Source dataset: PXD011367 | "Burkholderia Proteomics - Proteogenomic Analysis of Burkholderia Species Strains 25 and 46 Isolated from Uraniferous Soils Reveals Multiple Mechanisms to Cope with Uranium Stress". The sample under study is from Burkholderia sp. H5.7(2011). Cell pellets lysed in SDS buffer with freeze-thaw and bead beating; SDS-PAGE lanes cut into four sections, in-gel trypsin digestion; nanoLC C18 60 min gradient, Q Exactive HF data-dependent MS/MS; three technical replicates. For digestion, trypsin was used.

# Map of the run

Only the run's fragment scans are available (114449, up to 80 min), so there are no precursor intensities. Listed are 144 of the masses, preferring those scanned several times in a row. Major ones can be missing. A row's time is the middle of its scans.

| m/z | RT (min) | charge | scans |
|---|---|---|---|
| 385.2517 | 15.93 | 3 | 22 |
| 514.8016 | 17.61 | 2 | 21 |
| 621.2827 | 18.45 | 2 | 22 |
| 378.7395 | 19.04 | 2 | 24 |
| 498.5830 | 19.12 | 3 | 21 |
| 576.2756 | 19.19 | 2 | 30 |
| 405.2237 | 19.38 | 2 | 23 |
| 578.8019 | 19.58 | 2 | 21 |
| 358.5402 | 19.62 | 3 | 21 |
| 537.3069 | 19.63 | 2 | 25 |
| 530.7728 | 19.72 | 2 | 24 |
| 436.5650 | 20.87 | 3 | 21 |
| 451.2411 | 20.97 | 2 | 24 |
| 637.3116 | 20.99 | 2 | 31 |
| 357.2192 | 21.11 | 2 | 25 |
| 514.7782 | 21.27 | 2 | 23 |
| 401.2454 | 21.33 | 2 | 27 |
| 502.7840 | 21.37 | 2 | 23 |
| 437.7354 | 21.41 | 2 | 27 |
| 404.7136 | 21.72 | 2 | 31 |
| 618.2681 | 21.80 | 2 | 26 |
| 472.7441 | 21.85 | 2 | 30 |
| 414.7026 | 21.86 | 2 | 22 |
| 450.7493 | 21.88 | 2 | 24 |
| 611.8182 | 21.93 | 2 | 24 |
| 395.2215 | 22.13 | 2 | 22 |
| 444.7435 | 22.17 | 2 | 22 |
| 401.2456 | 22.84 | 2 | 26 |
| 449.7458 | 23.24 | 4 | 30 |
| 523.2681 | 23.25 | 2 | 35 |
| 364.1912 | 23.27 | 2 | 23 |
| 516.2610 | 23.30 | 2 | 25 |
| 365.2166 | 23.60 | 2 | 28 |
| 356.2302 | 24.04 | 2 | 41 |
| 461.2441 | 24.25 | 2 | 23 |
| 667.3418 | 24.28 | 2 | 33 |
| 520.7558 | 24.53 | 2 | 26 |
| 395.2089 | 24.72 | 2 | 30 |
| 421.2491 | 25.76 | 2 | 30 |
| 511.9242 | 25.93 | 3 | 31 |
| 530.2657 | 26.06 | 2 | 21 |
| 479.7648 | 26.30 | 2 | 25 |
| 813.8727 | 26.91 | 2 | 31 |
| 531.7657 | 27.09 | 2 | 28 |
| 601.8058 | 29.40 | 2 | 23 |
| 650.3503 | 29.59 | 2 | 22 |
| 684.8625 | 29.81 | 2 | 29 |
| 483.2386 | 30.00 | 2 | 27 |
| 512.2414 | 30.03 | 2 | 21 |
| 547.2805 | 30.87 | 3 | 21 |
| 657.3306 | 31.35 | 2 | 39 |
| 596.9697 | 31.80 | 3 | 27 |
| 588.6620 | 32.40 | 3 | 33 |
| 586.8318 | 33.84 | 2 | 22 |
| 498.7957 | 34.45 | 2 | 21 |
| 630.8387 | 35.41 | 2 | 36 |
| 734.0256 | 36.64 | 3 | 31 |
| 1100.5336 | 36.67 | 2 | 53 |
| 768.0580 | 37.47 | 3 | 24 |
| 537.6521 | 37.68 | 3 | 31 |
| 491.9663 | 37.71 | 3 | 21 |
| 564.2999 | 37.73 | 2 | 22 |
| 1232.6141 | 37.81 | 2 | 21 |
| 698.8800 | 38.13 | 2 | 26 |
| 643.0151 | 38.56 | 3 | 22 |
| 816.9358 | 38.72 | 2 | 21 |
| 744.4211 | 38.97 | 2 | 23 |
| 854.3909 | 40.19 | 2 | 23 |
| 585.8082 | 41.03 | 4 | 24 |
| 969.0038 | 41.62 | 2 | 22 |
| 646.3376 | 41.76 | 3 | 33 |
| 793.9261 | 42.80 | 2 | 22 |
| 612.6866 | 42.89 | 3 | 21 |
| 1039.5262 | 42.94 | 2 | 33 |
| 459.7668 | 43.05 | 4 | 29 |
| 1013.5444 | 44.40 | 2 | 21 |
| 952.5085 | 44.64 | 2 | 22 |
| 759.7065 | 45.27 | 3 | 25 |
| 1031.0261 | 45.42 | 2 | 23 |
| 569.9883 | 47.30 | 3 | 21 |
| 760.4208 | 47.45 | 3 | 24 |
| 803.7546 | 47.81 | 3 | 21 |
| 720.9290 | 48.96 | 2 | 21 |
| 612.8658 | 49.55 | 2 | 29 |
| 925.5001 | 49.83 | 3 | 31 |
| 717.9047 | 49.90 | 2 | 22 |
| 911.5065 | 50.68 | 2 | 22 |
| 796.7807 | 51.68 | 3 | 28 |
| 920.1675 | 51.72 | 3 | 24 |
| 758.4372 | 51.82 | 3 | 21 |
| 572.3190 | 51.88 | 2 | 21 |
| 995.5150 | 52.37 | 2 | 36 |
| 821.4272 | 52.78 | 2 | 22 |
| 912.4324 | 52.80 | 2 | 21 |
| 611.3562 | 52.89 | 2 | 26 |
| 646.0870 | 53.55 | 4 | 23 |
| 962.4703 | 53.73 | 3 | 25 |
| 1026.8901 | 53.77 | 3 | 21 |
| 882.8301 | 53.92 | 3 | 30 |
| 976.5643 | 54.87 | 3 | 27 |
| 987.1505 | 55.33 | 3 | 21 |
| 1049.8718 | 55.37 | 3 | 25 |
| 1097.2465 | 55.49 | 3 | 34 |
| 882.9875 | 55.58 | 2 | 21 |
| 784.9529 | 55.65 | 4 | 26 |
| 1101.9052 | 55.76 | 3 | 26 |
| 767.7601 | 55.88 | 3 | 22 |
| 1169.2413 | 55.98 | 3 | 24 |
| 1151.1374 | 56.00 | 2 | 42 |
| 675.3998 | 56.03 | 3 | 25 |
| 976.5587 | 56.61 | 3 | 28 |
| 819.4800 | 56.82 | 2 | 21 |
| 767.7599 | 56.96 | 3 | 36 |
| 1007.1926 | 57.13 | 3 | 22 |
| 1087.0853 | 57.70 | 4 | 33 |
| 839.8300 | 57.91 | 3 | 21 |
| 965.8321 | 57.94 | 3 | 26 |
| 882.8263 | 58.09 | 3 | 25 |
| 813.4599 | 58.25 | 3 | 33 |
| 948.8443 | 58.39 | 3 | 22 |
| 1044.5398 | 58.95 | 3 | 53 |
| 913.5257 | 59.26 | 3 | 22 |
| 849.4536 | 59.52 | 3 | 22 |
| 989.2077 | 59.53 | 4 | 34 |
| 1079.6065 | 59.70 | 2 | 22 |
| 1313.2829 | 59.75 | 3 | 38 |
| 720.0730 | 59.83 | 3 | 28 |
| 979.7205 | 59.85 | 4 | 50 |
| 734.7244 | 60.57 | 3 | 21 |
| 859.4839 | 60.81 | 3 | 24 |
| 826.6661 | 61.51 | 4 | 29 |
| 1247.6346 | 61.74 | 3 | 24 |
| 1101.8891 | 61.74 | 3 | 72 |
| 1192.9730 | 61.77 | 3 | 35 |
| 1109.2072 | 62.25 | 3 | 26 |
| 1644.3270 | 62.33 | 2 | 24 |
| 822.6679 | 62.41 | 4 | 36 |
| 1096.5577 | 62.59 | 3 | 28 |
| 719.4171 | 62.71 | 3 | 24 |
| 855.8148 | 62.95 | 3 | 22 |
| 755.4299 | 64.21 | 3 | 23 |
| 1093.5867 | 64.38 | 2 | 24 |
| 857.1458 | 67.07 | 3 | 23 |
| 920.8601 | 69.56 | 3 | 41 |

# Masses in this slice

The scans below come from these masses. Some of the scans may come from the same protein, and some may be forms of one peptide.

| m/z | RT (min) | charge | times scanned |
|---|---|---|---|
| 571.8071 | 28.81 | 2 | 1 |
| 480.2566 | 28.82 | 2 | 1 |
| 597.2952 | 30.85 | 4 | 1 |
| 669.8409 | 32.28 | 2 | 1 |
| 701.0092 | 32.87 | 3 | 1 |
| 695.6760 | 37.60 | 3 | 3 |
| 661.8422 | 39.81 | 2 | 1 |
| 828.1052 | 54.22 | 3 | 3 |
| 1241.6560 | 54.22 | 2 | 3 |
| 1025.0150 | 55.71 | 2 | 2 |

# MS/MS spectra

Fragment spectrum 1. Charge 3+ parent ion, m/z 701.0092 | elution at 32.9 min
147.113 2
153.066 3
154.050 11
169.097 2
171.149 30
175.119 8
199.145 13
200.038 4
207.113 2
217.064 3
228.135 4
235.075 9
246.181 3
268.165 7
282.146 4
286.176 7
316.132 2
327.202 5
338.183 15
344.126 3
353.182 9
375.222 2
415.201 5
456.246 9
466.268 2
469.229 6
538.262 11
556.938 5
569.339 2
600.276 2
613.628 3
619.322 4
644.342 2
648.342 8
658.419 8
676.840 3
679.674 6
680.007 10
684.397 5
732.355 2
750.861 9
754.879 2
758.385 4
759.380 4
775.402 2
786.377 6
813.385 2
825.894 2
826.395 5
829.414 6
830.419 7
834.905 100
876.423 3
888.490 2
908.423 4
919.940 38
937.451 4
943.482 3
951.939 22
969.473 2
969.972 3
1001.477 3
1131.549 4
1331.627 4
Call: VVSM(ox)PATTVFDRQDAEYR
Chance of being right: 99%
Other possibilities: nothing close
From: Transketolase (BW685_06700, A0A1R1JGG5, Burkholderia ubonensis)
Explained peaks:
147.113 2 unassigned
153.066 3 unassigned
154.050 11 unassigned
169.097 2 int(PA)
171.149 30 a2
175.119 8 y1
199.145 13 b2
200.038 4 unassigned
207.113 2 unassigned
217.064 3 int(SM(ox)-H2O)
228.135 4 unassigned
235.075 9 int(SM(ox))
246.181 3 unassigned
268.165 7 b3-H2O
282.146 4 unassigned
286.176 7 b3
316.132 2 int(M(ox)PA)
327.202 5 unassigned
338.183 15 y2
344.126 3 unassigned
353.182 9 unassigned
375.222 2 unassigned
415.201 5 b4-H2O
456.246 9 unassigned
466.268 2 b5-CH4SO
469.229 6 y7++
538.262 11 y4
556.938 5 unassigned
569.339 2 unassigned
600.276 2 y9++
613.628 3 unassigned
619.322 4 unassigned
644.342 2 unassigned
648.342 8 unassigned
658.419 8 unassigned
676.840 3 unassigned
679.674 6 p-CH4SO+++
680.007 10 p-CH4SO+++ isotope
684.397 5 unassigned
732.355 2 unassigned
750.861 9 y12++
754.879 2 unassigned
758.385 4 unassigned
759.380 4 unassigned
775.402 2 unassigned
786.377 6 y13++
813.385 2 unassigned
825.894 2 y14-H2O++
826.395 5 y14-NH3++
829.414 6 unassigned
830.419 7 unassigned
834.905 100 y14++
876.423 3 y15-CH4SO++
888.490 2 unassigned
908.423 4 y15++
919.940 38 y16-CH4SO++
937.451 4 y7
943.482 3 unassigned
951.939 22 y16++
969.473 2 y17-CH4SO++
969.972 3 y17-CH4SO++ isotope
1001.477 3 y17++
1131.549 4 unassigned
1331.627 4 unassigned

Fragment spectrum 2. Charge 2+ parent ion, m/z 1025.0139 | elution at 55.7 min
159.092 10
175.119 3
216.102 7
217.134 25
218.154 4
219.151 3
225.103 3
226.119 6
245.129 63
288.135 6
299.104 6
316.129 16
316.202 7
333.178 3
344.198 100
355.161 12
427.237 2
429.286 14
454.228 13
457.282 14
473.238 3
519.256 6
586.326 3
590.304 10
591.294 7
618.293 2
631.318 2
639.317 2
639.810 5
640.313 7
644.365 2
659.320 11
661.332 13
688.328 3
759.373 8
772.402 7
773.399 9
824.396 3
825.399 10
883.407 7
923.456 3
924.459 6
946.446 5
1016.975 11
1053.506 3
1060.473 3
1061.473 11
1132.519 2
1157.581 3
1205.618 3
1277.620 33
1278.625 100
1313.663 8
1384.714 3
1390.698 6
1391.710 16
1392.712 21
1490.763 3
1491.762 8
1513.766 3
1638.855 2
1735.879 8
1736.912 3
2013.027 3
Call: WEPFVIPQEVYAAWDAK
Chance of being right: 99%
Other possibilities: nothing close
From: Transketolase (BW685_06700, A0A1R1JGG5, Burkholderia ubonensis)
Explained peaks:
159.092 10 immonium W
175.119 3 unassigned
216.102 7 unassigned
217.134 25 unassigned
218.154 4 y2
219.151 3 unassigned
225.103 3 unassigned
226.119 6 unassigned
245.129 63 unassigned
288.135 6 a2
299.104 6 unassigned
316.129 16 b2
316.202 7 unassigned
333.178 3 y3
344.198 100 unassigned
355.161 12 unassigned
427.237 2 unassigned
429.286 14 unassigned
454.228 13 unassigned
457.282 14 unassigned
473.238 3 unassigned
519.256 6 y4
586.326 3 unassigned
590.304 10 unassigned
591.294 7 unassigned
618.293 2 unassigned
631.318 2 unassigned
639.317 2 y11++
639.810 5 unassigned
640.313 7 unassigned
644.365 2 unassigned
659.320 11 b5
661.332 13 y6
688.328 3 unassigned
759.373 8 unassigned
772.402 7 b6
773.399 9 unassigned
824.396 3 y7
825.399 10 unassigned
883.407 7 unassigned
923.456 3 y8
924.459 6 unassigned
946.446 5 unassigned
1016.975 11 unassigned
1053.506 3 unassigned
1060.473 3 unassigned
1061.473 11 unassigned
1132.519 2 unassigned
1157.581 3 unassigned
1205.618 3 unassigned
1277.620 33 y11
1278.625 100 unassigned
1313.663 8 unassigned
1384.714 3 unassigned
1390.698 6 y12
1391.710 16 unassigned
1392.712 21 unassigned
1490.763 3 unassigned
1491.762 8 unassigned
1513.766 3 unassigned
1638.855 2 unassigned
1735.879 8 unassigned
1736.912 3 unassigned
2013.027 3 unassigned

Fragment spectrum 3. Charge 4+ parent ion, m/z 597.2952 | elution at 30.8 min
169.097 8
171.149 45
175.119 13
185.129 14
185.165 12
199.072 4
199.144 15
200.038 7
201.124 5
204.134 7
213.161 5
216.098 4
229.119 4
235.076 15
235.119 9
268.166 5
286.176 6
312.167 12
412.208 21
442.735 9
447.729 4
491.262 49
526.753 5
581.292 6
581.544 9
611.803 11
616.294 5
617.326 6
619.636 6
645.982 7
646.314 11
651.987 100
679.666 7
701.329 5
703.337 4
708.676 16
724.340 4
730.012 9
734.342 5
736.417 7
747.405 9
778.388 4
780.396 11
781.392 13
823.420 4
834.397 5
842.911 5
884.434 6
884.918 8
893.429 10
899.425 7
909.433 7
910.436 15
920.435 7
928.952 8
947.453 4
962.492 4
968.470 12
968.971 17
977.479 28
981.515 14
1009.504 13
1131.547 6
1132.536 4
Compared with scan 1, the neutral mass is about 285.15 Da heavier. Shared peaks include that scan's b2, b3 and y1. Shifted by that mass, divided by the ion's charge: that scan's y7++ to 611.803 (y9++ here), y12++ to 893.429 (y14++ here), y13++ to 928.952 (y15++ here), y14++ to 977.479 (y16++ here).
Call: VVSM(ox)PATTVFDRQDAEYRER
Chance of being right: 99%
Other possibilities: nothing close
From: Transketolase (BW685_06700, A0A1R1JGG5, Burkholderia ubonensis)
Explained peaks:
169.097 8 int(PA)
171.149 45 a2
175.119 13 y1
185.129 14 unassigned
185.165 12 unassigned
199.072 4 unassigned
199.144 15 b2
200.038 7 unassigned
201.124 5 int(TV)
204.134 7 unassigned
213.161 5 unassigned
216.098 4 unassigned
229.119 4 unassigned
235.076 15 int(SM(ox))
235.119 9 unassigned
268.166 5 b3-H2O
286.176 6 b3
312.167 12 y4++
412.208 21 y6++
442.735 9 unassigned
447.729 4 unassigned
491.262 49 unassigned
526.753 5 unassigned
581.292 6 p-CH4SO++++
581.544 9 p-CH4SO++++ isotope
611.803 11 y9++
616.294 5 unassigned
617.326 6 unassigned
619.636 6 y15+++
645.982 7 unassigned
646.314 11 unassigned
651.987 100 y16+++
679.666 7 unassigned
701.329 5 unassigned
703.337 4 unassigned
708.676 16 unassigned
724.340 4 unassigned
730.012 9 y18+++
734.342 5 y11-NH3++
736.417 7 unassigned
747.405 9 unassigned
778.388 4 unassigned
780.396 11 unassigned
781.392 13 unassigned
823.420 4 unassigned
834.397 5 y13-NH3++
842.911 5 y13++
884.434 6 y14-H2O++
884.918 8 y14-NH3++
893.429 10 y14++
899.425 7 unassigned
909.433 7 unassigned
910.436 15 unassigned
920.435 7 unassigned
928.952 8 y15++
947.453 4 unassigned
962.492 4 unassigned
968.470 12 y16-H2O++
968.971 17 y16-NH3++
977.479 28 y16++
981.515 14 unassigned
1009.504 13 unassigned
1131.547 6 unassigned
1132.536 4 unassigned

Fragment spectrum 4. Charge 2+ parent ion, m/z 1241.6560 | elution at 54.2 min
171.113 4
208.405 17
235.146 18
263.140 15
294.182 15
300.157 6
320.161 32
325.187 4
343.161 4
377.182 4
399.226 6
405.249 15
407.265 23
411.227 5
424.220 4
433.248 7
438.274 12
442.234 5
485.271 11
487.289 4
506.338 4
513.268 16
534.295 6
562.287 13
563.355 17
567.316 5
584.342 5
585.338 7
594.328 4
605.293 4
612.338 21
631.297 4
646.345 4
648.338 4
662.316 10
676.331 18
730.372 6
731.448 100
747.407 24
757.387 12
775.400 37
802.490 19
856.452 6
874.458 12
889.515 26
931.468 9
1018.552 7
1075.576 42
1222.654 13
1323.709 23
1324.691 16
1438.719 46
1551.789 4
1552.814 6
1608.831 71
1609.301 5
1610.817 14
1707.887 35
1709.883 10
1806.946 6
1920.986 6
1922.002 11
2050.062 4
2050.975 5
Call: YVGLEGGVVGIDTFGESAPAGVLFK
Chance of being right: 99%
Other possibilities: nothing close
From: Transketolase (BW685_06700, A0A1R1JGG5, Burkholderia ubonensis)
Explained peaks:
171.113 4 int(GL)
208.405 17 unassigned
235.146 18 a2
263.140 15 b2
294.182 15 y2
300.157 6 int(GLE)
320.161 32 b3
325.187 4 int(PAGV)
343.161 4 int(EGGV)
377.182 4 unassigned
399.226 6 int(VGLE)
405.249 15 a4
407.265 23 y3
411.227 5 unassigned
424.220 4 unassigned
433.248 7 b4
438.274 12 int(PAGVL)
442.234 5 unassigned
485.271 11 unassigned
487.289 4 unassigned
506.338 4 y4
513.268 16 unassigned
534.295 6 a5
562.287 13 b5
563.355 17 y5
567.316 5 unassigned
584.342 5 unassigned
585.338 7 int(PAGVLF)
594.328 4 unassigned
605.293 4 unassigned
612.338 21 unassigned
631.297 4 unassigned
646.345 4 unassigned
648.338 4 a7
662.316 10 unassigned
676.331 18 b7
730.372 6 unassigned
731.448 100 y7
747.407 24 a8
757.387 12 b8-H2O
775.400 37 b8
802.490 19 y8
856.452 6 b9-H2O
874.458 12 b9
889.515 26 y9
931.468 9 unassigned
1018.552 7 y10
1075.576 42 y11
1222.654 13 y12
1323.709 23 y13
1324.691 16 unassigned
1438.719 46 y14
1551.789 4 y15
1552.814 6 unassigned
1608.831 71 y16
1609.301 5 unassigned
1610.817 14 unassigned
1707.887 35 y17
1709.883 10 unassigned
1806.946 6 y18
1920.986 6 y20
1922.002 11 y20 isotope
2050.062 4 y21
2050.975 5 unassigned

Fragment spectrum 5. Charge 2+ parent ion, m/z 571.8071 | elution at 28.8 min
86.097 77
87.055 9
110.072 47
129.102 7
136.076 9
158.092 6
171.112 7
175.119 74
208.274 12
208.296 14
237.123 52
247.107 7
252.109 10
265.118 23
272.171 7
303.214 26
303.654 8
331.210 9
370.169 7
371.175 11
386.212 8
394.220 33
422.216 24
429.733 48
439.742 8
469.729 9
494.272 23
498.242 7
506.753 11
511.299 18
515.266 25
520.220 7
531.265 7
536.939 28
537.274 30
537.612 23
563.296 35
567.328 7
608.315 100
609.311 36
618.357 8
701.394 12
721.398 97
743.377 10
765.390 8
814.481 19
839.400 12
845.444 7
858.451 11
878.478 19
Call: LGNHINYGVR
Chance of being right: 99%
Other possibilities: nothing close
From: Transketolase (BW685_06700, A0A1R1JGG5, Burkholderia ubonensis)
Explained peaks:
86.097 77 immonium L/I
87.055 9 immonium N
110.072 47 immonium H
129.102 7 unassigned
136.076 9 immonium Y
158.092 6 y1-NH3
171.112 7 b2
175.119 74 y1
208.274 12 unassigned
208.296 14 unassigned
237.123 52 unassigned
247.107 7 unassigned
252.109 10 int(NH)
265.118 23 unassigned
272.171 7 unassigned
303.214 26 unassigned
303.654 8 unassigned
331.210 9 y3
370.169 7 unassigned
371.175 11 unassigned
386.212 8 unassigned
394.220 33 a4
422.216 24 b4
429.733 48 y7++
439.742 8 unassigned
469.729 9 unassigned
494.272 23 y4
498.242 7 unassigned
506.753 11 y9-NH3++
511.299 18 unassigned
515.266 25 y9++
520.220 7 unassigned
531.265 7 unassigned
536.939 28 unassigned
537.274 30 unassigned
537.612 23 unassigned
563.296 35 p-NH3++
567.328 7 unassigned
608.315 100 y5
609.311 36 unassigned
618.357 8 unassigned
701.394 12 unassigned
721.398 97 y6
743.377 10 unassigned
765.390 8 unassigned
814.481 19 unassigned
839.400 12 unassigned
845.444 7 unassigned
858.451 11 y7
878.478 19 unassigned

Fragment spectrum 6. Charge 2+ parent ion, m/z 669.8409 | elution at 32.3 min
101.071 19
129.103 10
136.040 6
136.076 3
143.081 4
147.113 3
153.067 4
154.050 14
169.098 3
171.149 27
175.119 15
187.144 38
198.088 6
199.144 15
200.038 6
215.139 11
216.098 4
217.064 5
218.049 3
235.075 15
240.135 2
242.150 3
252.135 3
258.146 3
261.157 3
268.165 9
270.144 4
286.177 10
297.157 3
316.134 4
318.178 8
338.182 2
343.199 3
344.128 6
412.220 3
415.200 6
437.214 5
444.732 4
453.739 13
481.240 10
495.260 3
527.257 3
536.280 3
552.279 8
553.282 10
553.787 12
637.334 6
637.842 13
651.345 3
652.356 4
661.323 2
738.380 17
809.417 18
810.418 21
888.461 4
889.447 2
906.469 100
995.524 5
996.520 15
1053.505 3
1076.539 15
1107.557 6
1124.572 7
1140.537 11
Relative to scan 1, the neutral mass is about 762.34 Da lighter. Shared peaks include scan 1's b2, b3 and y1. Shifted by that mass, divided by the ion's charge: that scan's y14++ to 453.739 (y8++ here), y15++ to 527.257 (y9++ here).
Call: VVSM(ox)PATTVFDR
Chance of being right: 99%
Other possibilities: nothing close
From: Transketolase (BW685_06700, A0A1R1JGG5, Burkholderia ubonensis)
Explained peaks:
101.071 19 unassigned
129.103 10 unassigned
136.040 6 unassigned
136.076 3 unassigned
143.081 4 unassigned
147.113 3 unassigned
153.067 4 unassigned
154.050 14 unassigned
169.098 3 int(PA)
171.149 27 a2
175.119 15 y1
187.144 38 unassigned
198.088 6 unassigned
199.144 15 b2
200.038 6 unassigned
215.139 11 unassigned
216.098 4 unassigned
217.064 5 int(SM(ox)-H2O)
218.049 3 unassigned
235.075 15 int(SM(ox))
240.135 2 unassigned
242.150 3 unassigned
252.135 3 int(PAT-H2O)
258.146 3 unassigned
261.157 3 unassigned
268.165 9 b3-H2O
270.144 4 int(PAT)
286.177 10 b3
297.157 3 unassigned
316.134 4 int(M(ox)PA)
318.178 8 unassigned
338.182 2 unassigned
343.199 3 unassigned
344.128 6 unassigned
412.220 3 unassigned
415.200 6 b4-H2O
437.214 5 y3
444.732 4 y8-H2O++
453.739 13 y8++
481.240 10 unassigned
495.260 3 y9-CH4SO++
527.257 3 y9++
536.280 3 y4
552.279 8 unassigned
553.282 10 unassigned
553.787 12 unassigned
637.334 6 y5
637.842 13 p-CH4SO++
651.345 3 unassigned
652.356 4 unassigned
661.323 2 p-NH3++
738.380 17 y6
809.417 18 y7
810.418 21 unassigned
888.461 4 y8-H2O
889.447 2 y8-NH3
906.469 100 y8
995.524 5 unassigned
996.520 15 unassigned
1053.505 3 y9
1076.539 15 y10-CH4SO
1107.557 6 unassigned
1124.572 7 unassigned
1140.537 11 y10

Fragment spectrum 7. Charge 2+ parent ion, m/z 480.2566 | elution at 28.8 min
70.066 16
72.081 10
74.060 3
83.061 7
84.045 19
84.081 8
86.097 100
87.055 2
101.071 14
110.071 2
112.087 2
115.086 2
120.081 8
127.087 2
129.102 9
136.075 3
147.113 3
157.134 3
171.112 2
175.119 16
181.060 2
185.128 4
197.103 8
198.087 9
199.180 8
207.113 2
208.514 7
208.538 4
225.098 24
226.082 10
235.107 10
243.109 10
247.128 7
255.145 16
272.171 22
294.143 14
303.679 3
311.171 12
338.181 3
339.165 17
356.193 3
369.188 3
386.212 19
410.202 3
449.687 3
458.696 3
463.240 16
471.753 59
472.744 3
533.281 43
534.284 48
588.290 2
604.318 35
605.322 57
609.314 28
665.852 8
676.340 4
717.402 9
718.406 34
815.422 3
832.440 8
Call: QNLAFNPR
Chance of being right: 99%
Other possibilities: nothing close
From: Transketolase (BW685_06700, A0A1R1JGG5, Burkholderia ubonensis)
Explained peaks:
70.066 16 immonium P
72.081 10 unassigned
74.060 3 unassigned
83.061 7 unassigned
84.045 19 immonium Q-NH3
84.081 8 unassigned
86.097 100 immonium L/I
87.055 2 immonium N
101.071 14 a1
110.071 2 unassigned
112.087 2 immonium R-NH3
115.086 2 unassigned
120.081 8 immonium F
127.087 2 unassigned
129.102 9 unassigned
136.075 3 unassigned
147.113 3 unassigned
157.134 3 int(LA-CO)
171.112 2 unassigned
175.119 16 y1
181.060 2 unassigned
185.128 4 int(LA)
197.103 8 unassigned
198.087 9 unassigned
199.180 8 unassigned
207.113 2 unassigned
208.514 7 unassigned
208.538 4 unassigned
225.098 24 b2-H2O
226.082 10 b2-NH3
235.107 10 unassigned
243.109 10 b2
247.128 7 unassigned
255.145 16 y2-NH3
272.171 22 y2
294.143 14 unassigned
303.679 3 unassigned
311.171 12 unassigned
338.181 3 b3-H2O
339.165 17 b3-NH3
356.193 3 b3
369.188 3 y3-NH3
386.212 19 y3
410.202 3 b4-NH3
449.687 3 unassigned
458.696 3 unassigned
463.240 16 unassigned
471.753 59 unassigned
472.744 3 unassigned
533.281 43 y4
534.284 48 unassigned
588.290 2 unassigned
604.318 35 y5
605.322 57 unassigned
609.314 28 unassigned
665.852 8 unassigned
676.340 4 unassigned
717.402 9 y6
718.406 34 unassigned
815.422 3 unassigned
832.440 8 unassigned

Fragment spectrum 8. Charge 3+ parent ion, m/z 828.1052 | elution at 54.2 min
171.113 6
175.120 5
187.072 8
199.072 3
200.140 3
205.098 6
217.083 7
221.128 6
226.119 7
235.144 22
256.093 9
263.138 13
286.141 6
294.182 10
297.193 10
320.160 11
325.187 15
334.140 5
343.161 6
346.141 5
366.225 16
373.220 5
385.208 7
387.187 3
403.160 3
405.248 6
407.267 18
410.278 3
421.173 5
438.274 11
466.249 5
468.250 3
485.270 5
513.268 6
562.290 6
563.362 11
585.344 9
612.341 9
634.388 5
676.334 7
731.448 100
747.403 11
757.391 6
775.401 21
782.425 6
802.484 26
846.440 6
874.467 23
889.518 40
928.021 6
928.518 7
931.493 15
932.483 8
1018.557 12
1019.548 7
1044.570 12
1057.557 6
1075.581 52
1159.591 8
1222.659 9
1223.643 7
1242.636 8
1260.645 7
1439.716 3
Same neutral mass as scan 4, in a different charge state and at about the same time. Recurring here: scan 4's y3, y5, y7, y8, y9, y10, y11 and y12.
Call: YVGLEGGVVGIDTFGESAPAGVLFK
Chance of being right: 99%
Other possibilities: nothing close
From: Transketolase (BW685_06700, A0A1R1JGG5, Burkholderia ubonensis)
Explained peaks:
171.113 6 int(GL)
175.120 5 unassigned
187.072 8 int(EG)
199.072 3 int(DT-H2O)
200.140 3 unassigned
205.098 6 int(FG)
217.083 7 int(DT)
221.128 6 unassigned
226.119 7 int(PAG)
235.144 22 a2
256.093 9 unassigned
263.138 13 b2
286.141 6 int(GID)
294.182 10 y2
297.193 10 unassigned
320.160 11 b3
325.187 15 int(PAGV)
334.140 5 int(FGE)
343.161 6 int(EGGV)
346.141 5 unassigned
366.225 16 y7++
373.220 5 unassigned
385.208 7 int(VGID)
387.187 3 int(GIDT)
403.160 3 unassigned
405.248 6 unassigned
407.267 18 y3
410.278 3 unassigned
421.173 5 int(DTFG)
438.274 11 int(PAGVL)
466.249 5 unassigned
468.250 3 unassigned
485.270 5 unassigned
513.268 6 unassigned
562.290 6 b5
563.362 11 y5
585.344 9 int(PAGVLF)
612.341 9 unassigned
634.388 5 y6
676.334 7 b7
731.448 100 y7
747.403 11 a8
757.391 6 b8-H2O
775.401 21 b8
782.425 6 unassigned
802.484 26 y8
846.440 6 unassigned
874.467 23 b9
889.518 40 y9
928.021 6 unassigned
928.518 7 unassigned
931.493 15 b10
932.483 8 y19++
1018.557 12 y10
1019.548 7 unassigned
1044.570 12 b11
1057.557 6 y11-H2O
1075.581 52 y11
1159.591 8 b12
1222.659 9 y12
1223.643 7 unassigned
1242.636 8 b13-H2O
1260.645 7 b13
1439.716 3 unassigned

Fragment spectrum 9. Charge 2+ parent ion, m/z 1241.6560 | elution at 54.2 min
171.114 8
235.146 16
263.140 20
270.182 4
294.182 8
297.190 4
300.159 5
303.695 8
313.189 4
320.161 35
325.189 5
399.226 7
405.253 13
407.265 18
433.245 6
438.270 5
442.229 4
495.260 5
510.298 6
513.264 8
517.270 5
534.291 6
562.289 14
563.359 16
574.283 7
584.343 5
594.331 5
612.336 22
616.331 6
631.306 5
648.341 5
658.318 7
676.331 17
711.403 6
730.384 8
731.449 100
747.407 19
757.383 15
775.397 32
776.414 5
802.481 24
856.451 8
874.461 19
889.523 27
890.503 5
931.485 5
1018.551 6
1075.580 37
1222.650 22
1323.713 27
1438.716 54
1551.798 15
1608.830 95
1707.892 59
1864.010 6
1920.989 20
Same precursor as scan 4 and at about the same time. The peaks in common include that scan's y11, y12, y13, y14, y15, y16, y17 and y20.
Call: YVGLEGGVVGIDTFGESAPAGVLFK
Chance of being right: 99%
Other possibilities: nothing close
From: Transketolase (BW685_06700, A0A1R1JGG5, Burkholderia ubonensis)
Explained peaks:
171.114 8 int(GL)
235.146 16 a2
263.140 20 b2
270.182 4 int(VGL)
294.182 8 y2
297.190 4 unassigned
300.159 5 unassigned
303.695 8 unassigned
313.189 4 int(GGVV)
320.161 35 b3
325.189 5 int(PAGV)
399.226 7 int(VGLE)
405.253 13 a4
407.265 18 y3
433.245 6 b4
438.270 5 int(PAGVL)
442.229 4 unassigned
495.260 5 unassigned
510.298 6 unassigned
513.264 8 unassigned
517.270 5 unassigned
534.291 6 a5
562.289 14 b5
563.359 16 y5
574.283 7 unassigned
584.343 5 unassigned
594.331 5 unassigned
612.336 22 unassigned
616.331 6 unassigned
631.306 5 unassigned
648.341 5 a7
658.318 7 b7-H2O
676.331 17 b7
711.403 6 unassigned
730.384 8 unassigned
731.449 100 y7
747.407 19 a8
757.383 15 b8-H2O
775.397 32 b8
776.414 5 y15++
802.481 24 y8
856.451 8 b9-H2O
874.461 19 b9
889.523 27 y9
890.503 5 unassigned
931.485 5 b10
1018.551 6 y10
1075.580 37 y11
1222.650 22 y12
1323.713 27 y13
1438.716 54 y14
1551.798 15 y15
1608.830 95 y16
1707.892 59 y17
1864.010 6 y19
1920.989 20 y20

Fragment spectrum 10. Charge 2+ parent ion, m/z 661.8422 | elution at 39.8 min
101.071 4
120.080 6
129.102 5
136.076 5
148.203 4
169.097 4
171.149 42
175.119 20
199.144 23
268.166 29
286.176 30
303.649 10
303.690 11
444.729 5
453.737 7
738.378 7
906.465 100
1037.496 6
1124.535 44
Against scan 6, this peptide measures about 16.00 Da lighter. Shared peaks include scan 6's b2, b3, y1, y6, y8 and y8++. Moved by the same mass: that scan's y9 to 1037.496, y10 to 1124.535.
Call: VVSMPATTVFDR
Chance of being right: 90%
Other possibilities: nothing close
From: Transketolase (BW685_06700, A0A1R1JGG5, Burkholderia ubonensis)
Explained peaks:
101.071 4 unassigned
120.080 6 immonium F
129.102 5 unassigned
136.076 5 unassigned
148.203 4 unassigned
169.097 4 int(PA)
171.149 42 a2
175.119 20 y1
199.144 23 b2
268.166 29 b3-H2O
286.176 30 b3
303.649 10 unassigned
303.690 11 unassigned
444.729 5 y8-H2O++
453.737 7 y8++
738.378 7 y6
906.465 100 y8
1037.496 6 y9
1124.535 44 y10

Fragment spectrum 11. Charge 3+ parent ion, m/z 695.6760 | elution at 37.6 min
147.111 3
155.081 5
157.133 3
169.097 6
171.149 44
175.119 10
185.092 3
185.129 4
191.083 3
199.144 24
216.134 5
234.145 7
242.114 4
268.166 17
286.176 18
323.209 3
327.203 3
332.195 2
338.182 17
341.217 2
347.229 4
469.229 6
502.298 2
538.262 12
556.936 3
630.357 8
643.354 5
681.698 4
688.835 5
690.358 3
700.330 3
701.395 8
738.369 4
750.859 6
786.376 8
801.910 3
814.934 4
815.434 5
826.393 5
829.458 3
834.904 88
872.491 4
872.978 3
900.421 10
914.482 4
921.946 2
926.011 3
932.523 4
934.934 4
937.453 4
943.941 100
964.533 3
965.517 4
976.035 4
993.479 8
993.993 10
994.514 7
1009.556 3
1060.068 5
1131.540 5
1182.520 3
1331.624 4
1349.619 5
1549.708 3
Relative to scan 1, this peptide measures about 16.00 Da lighter. Shared peaks include that scan's y1, y2, y4, y7, y7++, y12++, y13++ and y14++. Shifted by that mass, divided by the ion's charge: scan 1's y15++ to 900.421, y16++ to 943.941, y17++ to 993.479.
Call: VVSMPATTVFDRQDAEYR
Chance of being right: 99%
Other possibilities: nothing close
From: Transketolase (BW685_06700, A0A1R1JGG5, Burkholderia ubonensis)
Explained peaks:
147.111 3 unassigned
155.081 5 unassigned
157.133 3 unassigned
169.097 6 int(PA)
171.149 44 a2
175.119 10 y1
185.092 3 unassigned
185.129 4 unassigned
191.083 3 unassigned
199.144 24 b2
216.134 5 unassigned
234.145 7 unassigned
242.114 4 unassigned
268.166 17 b3-H2O
286.176 18 b3
323.209 3 unassigned
327.203 3 unassigned
332.195 2 unassigned
338.182 17 y2
341.217 2 unassigned
347.229 4 unassigned
469.229 6 y7++
502.298 2 unassigned
538.262 12 y4
556.936 3 unassigned
630.357 8 unassigned
643.354 5 unassigned
681.698 4 unassigned
688.835 5 unassigned
690.358 3 unassigned
700.330 3 y11++
701.395 8 unassigned
738.369 4 unassigned
750.859 6 y12++
786.376 8 y13++
801.910 3 unassigned
814.934 4 unassigned
815.434 5 unassigned
826.393 5 y14-NH3++
829.458 3 unassigned
834.904 88 y14++
872.491 4 unassigned
872.978 3 unassigned
900.421 10 y15++
914.482 4 unassigned
921.946 2 unassigned
926.011 3 unassigned
932.523 4 unassigned
934.934 4 y16-H2O++
937.453 4 y7
943.941 100 y16++
964.533 3 unassigned
965.517 4 unassigned
976.035 4 unassigned
993.479 8 y17++
993.993 10 unassigned
994.514 7 unassigned
1009.556 3 unassigned
1060.068 5 unassigned
1131.540 5 unassigned
1182.520 3 y9-NH3
1331.624 4 unassigned
1349.619 5 unassigned
1549.708 3 unassigned

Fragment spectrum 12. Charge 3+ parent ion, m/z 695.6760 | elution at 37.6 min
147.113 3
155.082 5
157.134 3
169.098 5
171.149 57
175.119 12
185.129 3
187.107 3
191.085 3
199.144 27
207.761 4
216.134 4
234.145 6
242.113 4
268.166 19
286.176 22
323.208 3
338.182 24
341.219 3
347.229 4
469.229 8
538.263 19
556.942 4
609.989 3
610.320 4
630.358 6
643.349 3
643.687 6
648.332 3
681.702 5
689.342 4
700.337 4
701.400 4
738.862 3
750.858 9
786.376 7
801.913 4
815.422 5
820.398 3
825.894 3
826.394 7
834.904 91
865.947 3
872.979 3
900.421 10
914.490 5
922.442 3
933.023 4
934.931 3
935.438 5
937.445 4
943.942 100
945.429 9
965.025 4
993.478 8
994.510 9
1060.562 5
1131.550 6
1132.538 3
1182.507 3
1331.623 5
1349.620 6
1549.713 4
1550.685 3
Same precursor as scan 11 and at about the same time. Recurring here: that scan's y7++, y11++, y12++, y13++, y14++, y15++, y16++ and y17++.
Call: VVSMPATTVFDRQDAEYR
Chance of being right: 99%
Other possibilities: nothing close
From: Transketolase (BW685_06700, A0A1R1JGG5, Burkholderia ubonensis)
Explained peaks:
147.113 3 unassigned
155.082 5 unassigned
157.134 3 unassigned
169.098 5 int(PA)
171.149 57 a2
175.119 12 y1
185.129 3 unassigned
187.107 3 int(VS)
191.085 3 unassigned
199.144 27 b2
207.761 4 unassigned
216.134 4 unassigned
234.145 6 unassigned
242.113 4 unassigned
268.166 19 b3-H2O
286.176 22 b3
323.208 3 unassigned
338.182 24 y2
341.219 3 unassigned
347.229 4 unassigned
469.229 8 y7++
538.263 19 y4
556.942 4 unassigned
609.989 3 unassigned
610.320 4 unassigned
630.358 6 unassigned
643.349 3 unassigned
643.687 6 unassigned
648.332 3 unassigned
681.702 5 unassigned
689.342 4 unassigned
700.337 4 y11++
701.400 4 unassigned
738.862 3 unassigned
750.858 9 y12++
786.376 7 y13++
801.913 4 unassigned
815.422 5 unassigned
820.398 3 unassigned
825.894 3 y14-H2O++
826.394 7 y14-NH3++
834.904 91 y14++
865.947 3 unassigned
872.979 3 unassigned
900.421 10 y15++
914.490 5 unassigned
922.442 3 unassigned
933.023 4 unassigned
934.931 3 y16-H2O++
935.438 5 y16-H2O++ isotope
937.445 4 y7
943.942 100 y16++
945.429 9 unassigned
965.025 4 unassigned
993.478 8 y17++
994.510 9 unassigned
1060.562 5 unassigned
1131.550 6 unassigned
1132.538 3 unassigned
1182.507 3 y9-NH3
1331.623 5 unassigned
1349.620 6 unassigned
1549.713 4 unassigned
1550.685 3 unassigned

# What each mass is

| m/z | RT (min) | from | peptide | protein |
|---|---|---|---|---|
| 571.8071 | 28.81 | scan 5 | LGNHINYGVR | Transketolase (A0A1R1JGG5) |
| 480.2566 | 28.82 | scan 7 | QNLAFNPR | Transketolase (A0A1R1JGG5) |
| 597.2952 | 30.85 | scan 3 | VVSM(ox)PATTVFDRQDAEYRER | Transketolase (A0A1R1JGG5) |
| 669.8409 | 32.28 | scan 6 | VVSM(ox)PATTVFDR | Transketolase (A0A1R1JGG5) |
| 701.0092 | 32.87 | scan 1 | VVSM(ox)PATTVFDRQDAEYR | Transketolase (A0A1R1JGG5) |
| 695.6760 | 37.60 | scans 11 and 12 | VVSMPATTVFDRQDAEYR | Transketolase (A0A1R1JGG5) |
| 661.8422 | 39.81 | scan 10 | VVSMPATTVFDR | Transketolase (A0A1R1JGG5) |
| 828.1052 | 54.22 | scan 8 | YVGLEGGVVGIDTFGESAPAGVLFK | Transketolase (A0A1R1JGG5) |
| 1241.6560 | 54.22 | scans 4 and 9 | YVGLEGGVVGIDTFGESAPAGVLFK | Transketolase (A0A1R1JGG5) |
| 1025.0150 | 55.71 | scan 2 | WEPFVIPQEVYAAWDAK | Transketolase (A0A1R1JGG5) |

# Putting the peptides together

- Scans 1, 2, 3, 4, 5, 6, 7, 8, 9, 10, 11 and 12: 7 peptides of Transketolase (BW685_06700, A0A1R1JGG5, Burkholderia ubonensis). These scans cover residues 300-316, 426-435, 545-552, 607-626 and 648-672 of its 690 residues.